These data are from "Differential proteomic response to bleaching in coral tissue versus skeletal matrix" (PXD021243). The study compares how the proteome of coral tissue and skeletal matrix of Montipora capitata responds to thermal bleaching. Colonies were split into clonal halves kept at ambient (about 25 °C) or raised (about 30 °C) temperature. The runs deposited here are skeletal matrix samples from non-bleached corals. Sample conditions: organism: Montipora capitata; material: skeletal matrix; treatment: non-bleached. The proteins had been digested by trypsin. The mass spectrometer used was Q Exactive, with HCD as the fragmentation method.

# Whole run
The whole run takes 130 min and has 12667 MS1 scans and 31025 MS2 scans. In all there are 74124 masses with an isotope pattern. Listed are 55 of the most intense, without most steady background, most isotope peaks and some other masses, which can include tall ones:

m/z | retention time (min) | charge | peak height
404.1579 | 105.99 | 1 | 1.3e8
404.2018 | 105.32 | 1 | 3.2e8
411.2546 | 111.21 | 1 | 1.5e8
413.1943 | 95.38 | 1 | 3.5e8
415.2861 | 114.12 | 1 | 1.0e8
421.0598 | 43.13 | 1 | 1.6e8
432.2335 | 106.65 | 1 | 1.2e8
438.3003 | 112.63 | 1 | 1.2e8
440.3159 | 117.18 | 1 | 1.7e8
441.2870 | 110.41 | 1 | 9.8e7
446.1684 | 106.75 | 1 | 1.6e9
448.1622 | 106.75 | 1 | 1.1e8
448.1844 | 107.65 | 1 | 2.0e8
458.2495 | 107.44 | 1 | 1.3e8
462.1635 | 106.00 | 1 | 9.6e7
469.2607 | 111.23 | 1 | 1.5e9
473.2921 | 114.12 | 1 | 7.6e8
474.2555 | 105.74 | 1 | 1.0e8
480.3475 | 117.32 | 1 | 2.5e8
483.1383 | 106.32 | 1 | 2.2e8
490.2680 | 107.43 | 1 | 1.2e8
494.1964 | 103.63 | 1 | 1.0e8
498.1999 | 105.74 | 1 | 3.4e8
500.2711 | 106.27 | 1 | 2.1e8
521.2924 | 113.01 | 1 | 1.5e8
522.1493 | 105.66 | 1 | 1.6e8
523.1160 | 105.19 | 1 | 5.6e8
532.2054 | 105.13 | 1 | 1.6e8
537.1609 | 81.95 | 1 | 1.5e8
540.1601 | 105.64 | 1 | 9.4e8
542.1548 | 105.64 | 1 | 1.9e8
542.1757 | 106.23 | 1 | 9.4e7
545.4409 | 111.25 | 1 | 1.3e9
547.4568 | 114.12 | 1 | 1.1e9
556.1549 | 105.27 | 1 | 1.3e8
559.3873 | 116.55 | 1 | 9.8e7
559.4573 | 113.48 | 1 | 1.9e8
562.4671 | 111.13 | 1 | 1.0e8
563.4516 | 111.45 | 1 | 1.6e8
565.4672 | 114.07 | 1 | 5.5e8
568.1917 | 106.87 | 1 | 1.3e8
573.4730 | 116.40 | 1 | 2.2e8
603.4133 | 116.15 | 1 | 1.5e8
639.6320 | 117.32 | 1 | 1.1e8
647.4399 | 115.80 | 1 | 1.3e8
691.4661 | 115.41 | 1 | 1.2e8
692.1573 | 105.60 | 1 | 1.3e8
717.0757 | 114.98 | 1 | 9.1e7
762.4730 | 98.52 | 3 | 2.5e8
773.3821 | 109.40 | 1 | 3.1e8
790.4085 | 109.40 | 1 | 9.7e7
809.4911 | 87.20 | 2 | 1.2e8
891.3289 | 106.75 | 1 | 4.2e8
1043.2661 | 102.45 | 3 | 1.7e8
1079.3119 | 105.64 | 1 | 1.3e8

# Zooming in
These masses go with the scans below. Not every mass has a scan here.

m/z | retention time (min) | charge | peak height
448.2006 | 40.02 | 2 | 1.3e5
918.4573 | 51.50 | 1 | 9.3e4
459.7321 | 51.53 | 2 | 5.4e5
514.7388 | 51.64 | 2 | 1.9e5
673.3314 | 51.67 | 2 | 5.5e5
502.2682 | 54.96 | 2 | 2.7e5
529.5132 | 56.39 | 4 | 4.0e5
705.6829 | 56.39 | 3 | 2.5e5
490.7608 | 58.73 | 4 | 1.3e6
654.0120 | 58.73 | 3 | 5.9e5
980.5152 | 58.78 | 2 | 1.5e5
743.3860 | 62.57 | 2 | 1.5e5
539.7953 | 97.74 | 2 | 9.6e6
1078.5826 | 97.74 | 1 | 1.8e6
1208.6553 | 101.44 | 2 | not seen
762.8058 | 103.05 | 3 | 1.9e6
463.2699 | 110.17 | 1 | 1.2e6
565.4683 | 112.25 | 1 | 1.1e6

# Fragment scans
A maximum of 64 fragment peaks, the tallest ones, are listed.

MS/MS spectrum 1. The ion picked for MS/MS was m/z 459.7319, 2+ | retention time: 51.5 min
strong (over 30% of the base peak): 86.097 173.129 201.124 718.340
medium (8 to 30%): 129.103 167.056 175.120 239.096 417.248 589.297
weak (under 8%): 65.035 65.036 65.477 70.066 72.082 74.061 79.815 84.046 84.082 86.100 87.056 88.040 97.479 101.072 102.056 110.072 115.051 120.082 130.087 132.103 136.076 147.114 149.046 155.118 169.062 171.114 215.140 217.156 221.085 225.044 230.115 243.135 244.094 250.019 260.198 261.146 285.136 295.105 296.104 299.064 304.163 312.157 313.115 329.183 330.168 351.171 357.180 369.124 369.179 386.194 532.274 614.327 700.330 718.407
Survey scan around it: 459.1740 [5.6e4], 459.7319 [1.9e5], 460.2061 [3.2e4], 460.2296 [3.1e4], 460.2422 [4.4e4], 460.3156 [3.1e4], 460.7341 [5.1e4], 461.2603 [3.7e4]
Ranking: {"SLEGDIER": 0.99}
Assignments: 175.12 is y1 | 304.16 is y2 | 417.25 is y3 | 532.27 is y4 | 589.30 is y5 | 718.34 is y6 | 201.12 is b2 | 330.17 is b3 | 700.33 is y6-H2O | 312.16 is b3-H2O | 369.18 is b4-H2O | 173.13 is a2 | 215.14 is int LE-CO | 243.14 is int LE | 84.05 is Imm-E-H2O | 86.10 is Imm-L/I | 88.04 is Imm-D | 102.06 is Imm-E

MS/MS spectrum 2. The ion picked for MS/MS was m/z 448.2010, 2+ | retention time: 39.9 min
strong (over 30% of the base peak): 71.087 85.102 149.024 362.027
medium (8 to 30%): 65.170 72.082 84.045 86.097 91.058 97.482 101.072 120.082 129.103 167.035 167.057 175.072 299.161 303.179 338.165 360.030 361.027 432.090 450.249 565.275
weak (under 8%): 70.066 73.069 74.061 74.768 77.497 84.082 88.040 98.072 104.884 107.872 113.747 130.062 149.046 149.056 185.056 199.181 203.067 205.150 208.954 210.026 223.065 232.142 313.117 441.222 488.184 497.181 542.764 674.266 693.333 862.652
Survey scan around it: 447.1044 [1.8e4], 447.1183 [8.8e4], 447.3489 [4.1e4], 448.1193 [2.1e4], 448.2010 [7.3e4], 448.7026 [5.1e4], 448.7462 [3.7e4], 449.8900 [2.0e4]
Ranking: {"DSQDFAGR": 0.99}
Assignments: 232.14 is y2 | 303.18 is y3 | 450.25 is y4 | 565.28 is y5 | 693.33 is y6 | 203.07 is b2 | 338.17 is y6-H2O++ | 185.06 is b2-H2O | 313.12 is b3-H2O | 88.04 is a1 | 175.07 is a2 | 84.05 is Imm-Q-NH3 | 101.07 is Imm-Q | 120.08 is Imm-F

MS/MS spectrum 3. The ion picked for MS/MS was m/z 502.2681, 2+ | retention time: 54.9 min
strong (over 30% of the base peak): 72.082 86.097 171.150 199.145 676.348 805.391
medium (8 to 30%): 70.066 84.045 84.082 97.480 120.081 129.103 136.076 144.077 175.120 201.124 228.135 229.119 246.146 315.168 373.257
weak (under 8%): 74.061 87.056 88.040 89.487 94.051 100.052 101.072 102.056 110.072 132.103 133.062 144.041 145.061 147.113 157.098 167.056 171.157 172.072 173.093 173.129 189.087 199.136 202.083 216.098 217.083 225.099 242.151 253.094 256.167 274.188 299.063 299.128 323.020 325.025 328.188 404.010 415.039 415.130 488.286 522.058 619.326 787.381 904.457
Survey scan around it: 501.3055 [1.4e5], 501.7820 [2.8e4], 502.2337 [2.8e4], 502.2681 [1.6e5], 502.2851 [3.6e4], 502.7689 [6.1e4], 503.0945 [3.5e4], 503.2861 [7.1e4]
Ranking: {"VVEGMDVVR": 0.99}
Assignments: 175.12 is y1 | 274.19 is y2 | 373.26 is y3 | 488.29 is y4 | 619.33 is y5 | 676.35 is y6 | 805.39 is y7 | 904.46 is y8 | 199.15 is b2 | 328.19 is b3 | 787.38 is y7-H2O | 171.15 is a2 | 201.12 is int VE-CO | 229.12 is int VE | 72.08 is Imm-V | 84.05 is Imm-E-H2O | 88.04 is Imm-D | 102.06 is Imm-E

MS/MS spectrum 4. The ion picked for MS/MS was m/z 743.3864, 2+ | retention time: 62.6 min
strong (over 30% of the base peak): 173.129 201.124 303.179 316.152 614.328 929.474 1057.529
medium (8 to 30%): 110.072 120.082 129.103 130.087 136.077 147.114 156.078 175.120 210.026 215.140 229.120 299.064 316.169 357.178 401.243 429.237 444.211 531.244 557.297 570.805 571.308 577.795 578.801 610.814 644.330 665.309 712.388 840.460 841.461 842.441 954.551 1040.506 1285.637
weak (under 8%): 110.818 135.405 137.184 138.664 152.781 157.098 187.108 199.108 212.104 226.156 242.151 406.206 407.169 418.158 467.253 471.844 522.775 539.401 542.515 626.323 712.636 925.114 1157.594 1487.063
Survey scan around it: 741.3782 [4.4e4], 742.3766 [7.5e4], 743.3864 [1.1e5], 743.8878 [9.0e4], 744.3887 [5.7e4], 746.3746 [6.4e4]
Ranking: {"SIDIQSVEPVDQR": 0.99}
Assignments: 175.12 is y1 | 303.18 is y2 | 614.33 is y5 | 842.44 is y7 | 929.47 is y8 | 1057.53 is y9 | 1285.64 is y11 | 201.12 is b2 | 316.15 is b3 | 429.24 is b4 | 557.30 is b5 | 644.33 is b6 | 1040.51 is y9-NH3 | 626.32 is b6-H2O | 173.13 is a2 | 401.24 is a4 | 187.11 is int SV | 229.12 is int ID | 242.15 is int IQ | 357.18 is int DIQ | 444.21 is int DIQS

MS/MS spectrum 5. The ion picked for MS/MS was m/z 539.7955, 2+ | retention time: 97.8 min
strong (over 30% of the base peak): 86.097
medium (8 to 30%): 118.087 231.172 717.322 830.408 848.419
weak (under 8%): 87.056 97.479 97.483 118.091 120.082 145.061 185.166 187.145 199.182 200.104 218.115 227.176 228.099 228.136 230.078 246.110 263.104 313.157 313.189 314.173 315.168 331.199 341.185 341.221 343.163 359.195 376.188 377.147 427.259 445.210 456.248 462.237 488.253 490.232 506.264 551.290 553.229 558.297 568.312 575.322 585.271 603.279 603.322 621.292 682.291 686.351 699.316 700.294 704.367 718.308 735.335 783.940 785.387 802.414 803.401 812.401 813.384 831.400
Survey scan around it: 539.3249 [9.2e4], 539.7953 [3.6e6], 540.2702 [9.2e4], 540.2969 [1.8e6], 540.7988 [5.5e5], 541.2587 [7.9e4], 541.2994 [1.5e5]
Ranking: {"SGTIFDNILV": 0.99}
Assignments: 118.09 is y1 | 231.17 is y2 | 145.06 is b2 | 246.11 is b3 | 359.20 is b4 | 506.26 is b5 | 621.29 is b6 | 735.34 is b7 | 848.42 is b8 | 228.10 is b3-H2O | 341.19 is b4-H2O | 488.25 is b5-H2O | 603.28 is b6-H2O | 717.32 is b7-H2O | 718.31 is b7-NH3 | 830.41 is b8-H2O | 831.40 is b8-NH3 | 218.12 is a3 | 331.20 is a4 | 199.18 is int IL-CO | 227.18 is int IL | 228.14 is int NI | 230.08 is int DN | 263.10 is int FD | 341.22 is int NIL | 343.16 is int DNI | 376.19 is int IFD | 377.15 is int FDN | 456.25 is int DNIL | 490.23 is int IFDN | 86.10 is Imm-L/I | 87.06 is Imm-N | 120.08 is Imm-F

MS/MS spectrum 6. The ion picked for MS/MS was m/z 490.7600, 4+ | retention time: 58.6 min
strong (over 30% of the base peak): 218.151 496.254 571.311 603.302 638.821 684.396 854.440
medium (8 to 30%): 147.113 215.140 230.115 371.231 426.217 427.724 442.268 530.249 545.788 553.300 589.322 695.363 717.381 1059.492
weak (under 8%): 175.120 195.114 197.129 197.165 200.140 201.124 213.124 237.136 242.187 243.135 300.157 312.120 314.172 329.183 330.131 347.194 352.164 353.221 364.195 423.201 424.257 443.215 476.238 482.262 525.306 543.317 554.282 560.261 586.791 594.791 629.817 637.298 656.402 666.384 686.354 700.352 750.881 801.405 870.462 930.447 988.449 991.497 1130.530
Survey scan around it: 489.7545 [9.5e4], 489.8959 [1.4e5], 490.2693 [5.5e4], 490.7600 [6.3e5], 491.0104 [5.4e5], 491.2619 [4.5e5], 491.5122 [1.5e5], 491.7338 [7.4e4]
Ranking: {"KLEAELADVHHQLEEAK": 0.99}
Assignments: 147.11 is y1 | 218.15 is y2 | 347.19 is y3 | 476.24 is y4 | 589.32 is y5 | 717.38 is y6 | 854.44 is y7 | 427.72 is y7++ | 991.50 is y8 | 496.25 is y8++ | 545.79 is y9++ | 364.20 is y9+++ | 603.30 is y10++ | 638.82 is y11++ | 426.22 is y11+++ | 695.36 is y12++ | 242.19 is b2 | 371.23 is b3 | 442.27 is b4 | 571.31 is b5 | 684.40 is b6 | 870.46 is b8 | 686.35 is b12++ | 200.14 is y2-H2O | 201.12 is y2-NH3 | 329.18 is y3-H2O | 700.35 is y6-NH3 | 594.79 is y10-NH3++ | 629.82 is y11-H2O++ | 750.88 is y13-H2O++ | 353.22 is b3-H2O | 424.26 is b4-H2O | 213.12 is b4-NH3++ | 553.30 is b5-H2O | 554.28 is b5-NH3 | 666.38 is b6-H2O | 543.32 is a5 | 656.40 is a6 | 215.14 is int LE-CO | 237.14 is int VH | 243.14 is int LE | 300.16 is int LAD | 312.12 is int EAE-H2O | 314.17 is int LEA | 330.13 is int EAE | 352.16 is int DVH | 423.20 is int ADVH | 443.22 is int LEAE

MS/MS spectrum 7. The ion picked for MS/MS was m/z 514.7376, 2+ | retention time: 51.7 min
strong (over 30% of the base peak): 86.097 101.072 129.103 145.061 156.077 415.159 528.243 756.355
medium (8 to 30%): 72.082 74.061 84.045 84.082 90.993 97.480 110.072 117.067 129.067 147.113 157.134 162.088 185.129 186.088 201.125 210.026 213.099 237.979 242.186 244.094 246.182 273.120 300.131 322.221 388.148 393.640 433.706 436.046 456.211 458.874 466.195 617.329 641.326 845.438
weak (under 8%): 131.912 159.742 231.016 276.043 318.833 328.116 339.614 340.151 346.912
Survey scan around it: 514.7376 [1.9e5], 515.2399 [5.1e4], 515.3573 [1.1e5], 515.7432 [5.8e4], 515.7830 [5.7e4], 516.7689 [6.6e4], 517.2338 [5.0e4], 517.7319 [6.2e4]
Ranking: {"SGQDLLDSGH": 0.99}
Assignments: 156.08 is y1 | 213.10 is y2 | 300.13 is y3 | 415.16 is y4 | 528.24 is y5 | 641.33 is y6 | 756.36 is y7 | 145.06 is b2 | 273.12 is b3 | 388.15 is b4 | 433.71 is y8-H2O++ | 117.07 is a2 | 186.09 is int GQ | 244.09 is int QD | 84.05 is Imm-Q-NH3 | 86.10 is Imm-L/I | 101.07 is Imm-Q | 110.07 is Imm-H

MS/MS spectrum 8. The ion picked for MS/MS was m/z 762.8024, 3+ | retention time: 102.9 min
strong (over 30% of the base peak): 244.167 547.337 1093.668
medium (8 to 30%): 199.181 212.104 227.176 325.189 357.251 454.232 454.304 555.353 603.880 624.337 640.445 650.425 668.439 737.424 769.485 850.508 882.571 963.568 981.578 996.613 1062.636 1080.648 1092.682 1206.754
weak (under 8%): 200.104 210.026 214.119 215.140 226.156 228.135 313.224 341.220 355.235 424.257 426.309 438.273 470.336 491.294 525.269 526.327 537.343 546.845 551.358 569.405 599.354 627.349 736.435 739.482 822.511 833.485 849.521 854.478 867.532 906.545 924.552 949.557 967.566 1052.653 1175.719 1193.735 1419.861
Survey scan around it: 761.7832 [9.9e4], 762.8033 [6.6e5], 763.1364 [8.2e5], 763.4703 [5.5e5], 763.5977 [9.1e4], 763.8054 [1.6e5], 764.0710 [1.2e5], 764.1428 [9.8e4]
Ranking: {"LLAGVTIAQGGVLPNIQ(+0.98)AVLLPK": 0.99}
Assignments: 244.17 is y2 | 357.25 is y3 | 470.34 is y4 | 569.41 is y5 | 640.45 is y6 | 769.49 is y7 | 882.57 is y8 | 996.61 is y9 | 1093.67 is y10 | 547.34 is y10++ | 1206.75 is y11 | 603.88 is y11++ | 1419.86 is y14 | 227.18 is b2 | 355.24 is b4 | 454.30 is b5 | 555.35 is b6 | 668.44 is b7 | 739.48 is b8 | 867.53 is b9 | 924.55 is b10 | 981.58 is b11 | 1080.65 is b12 | 1193.74 is b13 | 226.16 is y2-H2O | 537.34 is b6-H2O | 650.43 is b7-H2O | 849.52 is b9-H2O | 850.51 is b9-NH3 | 906.55 is b10-H2O | 963.57 is b11-H2O | 1062.64 is b12-H2O | 1175.72 is b13-H2O | 199.18 is a2 | 426.31 is a5 | 1052.65 is a12 | 200.10 is int AQ | 212.10 is int PN | 214.12 is int GGV | 215.14 is int TI | 228.14 is int NI | 325.19 is int LPN | 341.22 is int LAGV | 424.26 is int VLPN | 438.27 is int LPNI | 454.23 is int PNIQ(+0.98) | 525.27 is int PNIQ(+0.98)A | 624.34 is int PNIQ(+0.98)AV

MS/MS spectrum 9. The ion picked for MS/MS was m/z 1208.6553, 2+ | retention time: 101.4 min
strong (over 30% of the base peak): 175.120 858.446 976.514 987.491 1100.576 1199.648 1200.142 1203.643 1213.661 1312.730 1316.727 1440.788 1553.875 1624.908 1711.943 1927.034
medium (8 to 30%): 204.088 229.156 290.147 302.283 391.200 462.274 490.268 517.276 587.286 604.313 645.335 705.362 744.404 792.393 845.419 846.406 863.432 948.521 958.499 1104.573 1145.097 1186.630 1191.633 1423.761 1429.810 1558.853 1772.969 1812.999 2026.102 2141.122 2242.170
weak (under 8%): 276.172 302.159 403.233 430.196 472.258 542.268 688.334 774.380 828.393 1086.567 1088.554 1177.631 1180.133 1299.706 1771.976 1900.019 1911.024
Ranking: {"KFDVNTSAIQVLIENVQNLDR": 0.99}
Assignments: 175.12 is y1 | 290.15 is y2 | 403.23 is y3 | 517.28 is y4 | 645.34 is y5 | 744.40 is y6 | 858.45 is y7 | 987.49 is y8 | 1100.58 is y9 | 1213.66 is y10 | 1312.73 is y11 | 1440.79 is y12 | 1553.88 is y13 | 1624.91 is y14 | 1711.94 is y15 | 1813.00 is y16 | 1927.03 is y17 | 2026.10 is y18 | 2141.12 is y19 | 276.17 is b2 | 391.20 is b3 | 490.27 is b4 | 604.31 is b5 | 705.36 is b6 | 792.39 is b7 | 863.43 is b8 | 976.51 is b9 | 1104.57 is b10 | 1203.64 is b11 | 1316.73 is b12 | 1429.81 is b13 | 1558.85 is b14 | 1771.98 is b16 | 1900.02 is b17 | 2242.17 is b20 | 1423.76 is y12-NH3 | 472.26 is b4-H2O | 587.29 is b5-NH3 | 688.33 is b6-NH3 | 774.38 is b7-H2O | 845.42 is b8-H2O | 846.41 is b8-NH3 | 958.50 is b9-H2O | 1086.57 is b10-H2O | 1299.71 is b12-NH3 | 462.27 is a4 | 948.52 is a9 | 1199.65 is prec-H2O++ | 1200.14 is prec-NH3++ | 430.20 is int DVNT | 1772.97 is b16 isotope

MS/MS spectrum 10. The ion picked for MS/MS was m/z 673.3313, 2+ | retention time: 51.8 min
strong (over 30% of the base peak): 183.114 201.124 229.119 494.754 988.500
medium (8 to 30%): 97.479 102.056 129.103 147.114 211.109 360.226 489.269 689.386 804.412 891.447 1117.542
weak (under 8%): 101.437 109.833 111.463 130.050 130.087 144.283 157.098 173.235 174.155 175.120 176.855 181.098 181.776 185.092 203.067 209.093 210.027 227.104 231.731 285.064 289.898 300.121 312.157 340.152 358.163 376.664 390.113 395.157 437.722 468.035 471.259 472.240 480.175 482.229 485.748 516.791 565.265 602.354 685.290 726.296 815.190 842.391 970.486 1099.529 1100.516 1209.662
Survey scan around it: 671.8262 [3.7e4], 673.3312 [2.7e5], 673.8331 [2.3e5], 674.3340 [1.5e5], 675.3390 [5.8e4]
Ranking: {"EVEPSDSIENVK": 0.50, "EVEPSDSLENVK": 0.50}
The sequence fits with Ile and with Leu.
Assignments, taking the likeliest candidate: 147.11 is y1 | 360.23 is y3 | 489.27 is y4 | 602.35 is y5 | 689.39 is y6 | 804.41 is y7 | 891.45 is y8 | 988.50 is y9 | 494.75 is y9++ | 1117.54 is y10 | 229.12 is b2 | 358.16 is b3 | 129.10 is y1-H2O | 130.09 is y1-NH3 | 471.26 is y4-H2O | 472.24 is y4-NH3 | 970.49 is y9-H2O | 485.75 is y9-H2O++ | 1099.53 is y10-H2O | 1100.52 is y10-NH3 | 211.11 is b2-H2O | 340.15 is b3-H2O | 726.30 is b7-H2O | 102.06 is a1 | 201.12 is a2 | 157.10 is int PS-CO | 185.09 is int PS | 203.07 is int SD | 209.09 is int EP-H2O | 227.10 is int EP | 300.12 is int PSD

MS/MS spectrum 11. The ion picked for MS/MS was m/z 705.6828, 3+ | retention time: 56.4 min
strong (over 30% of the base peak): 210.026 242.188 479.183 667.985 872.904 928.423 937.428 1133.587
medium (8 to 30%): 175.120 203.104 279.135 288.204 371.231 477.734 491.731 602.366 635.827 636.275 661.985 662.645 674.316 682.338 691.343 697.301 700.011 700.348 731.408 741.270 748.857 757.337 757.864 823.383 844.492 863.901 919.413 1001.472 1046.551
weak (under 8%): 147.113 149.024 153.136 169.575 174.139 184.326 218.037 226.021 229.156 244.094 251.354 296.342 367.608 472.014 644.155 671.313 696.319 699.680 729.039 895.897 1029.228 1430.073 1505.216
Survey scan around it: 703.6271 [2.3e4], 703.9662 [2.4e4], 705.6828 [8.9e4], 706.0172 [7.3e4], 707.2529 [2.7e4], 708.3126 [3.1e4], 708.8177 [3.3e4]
Ranking: {"LKETEDEHSSDLENSLIR": 0.99}
Assignments: 175.12 is y1 | 288.20 is y2 | 602.37 is y5 | 731.41 is y6 | 844.49 is y7 | 1046.55 is y9 | 1133.59 is y10 | 635.83 is y11++ | 700.35 is y12++ | 757.86 is y13++ | 872.90 is y15++ | 937.43 is y16++ | 1001.47 is y17++ | 667.99 is y17+++ | 242.19 is b2 | 371.23 is b3 | 491.73 is b8++ | 636.28 is b11++ | 757.34 is b13++ | 691.34 is y12-H2O++ | 748.86 is y13-H2O++ | 863.90 is y15-H2O++ | 928.42 is y16-H2O++ | 699.68 is prec-H2O+++ | 700.01 is prec-NH3+++ | 244.09 is int EN

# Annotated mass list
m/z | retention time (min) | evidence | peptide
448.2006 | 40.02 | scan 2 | DSQDFAGR
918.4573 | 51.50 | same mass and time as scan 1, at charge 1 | SLEGDIER
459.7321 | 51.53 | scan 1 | SLEGDIER
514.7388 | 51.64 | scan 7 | SGQDLLDSGH
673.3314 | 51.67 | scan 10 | EVEPSDSIENVK (I or L uncertain)
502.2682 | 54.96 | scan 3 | VVEGMDVVR
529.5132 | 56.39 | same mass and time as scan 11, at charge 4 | LKETEDEHSSDLENSLIR
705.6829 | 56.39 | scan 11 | LKETEDEHSSDLENSLIR
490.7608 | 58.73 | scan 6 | KLEAELADVHHQLEEAK
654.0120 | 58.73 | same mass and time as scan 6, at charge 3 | KLEAELADVHHQLEEAK
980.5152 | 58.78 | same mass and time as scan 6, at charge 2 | KLEAELADVHHQLEEAK
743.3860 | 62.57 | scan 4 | SIDIQSVEPVDQR
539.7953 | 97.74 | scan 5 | SGTIFDNILV
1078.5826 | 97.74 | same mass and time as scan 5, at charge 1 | SGTIFDNILV
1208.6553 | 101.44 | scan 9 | KFDVNTSAIQVLIENVQNLDR
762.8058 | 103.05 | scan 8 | LLAGVTIAQGGVLPNIQ(+0.98)AVLLPK
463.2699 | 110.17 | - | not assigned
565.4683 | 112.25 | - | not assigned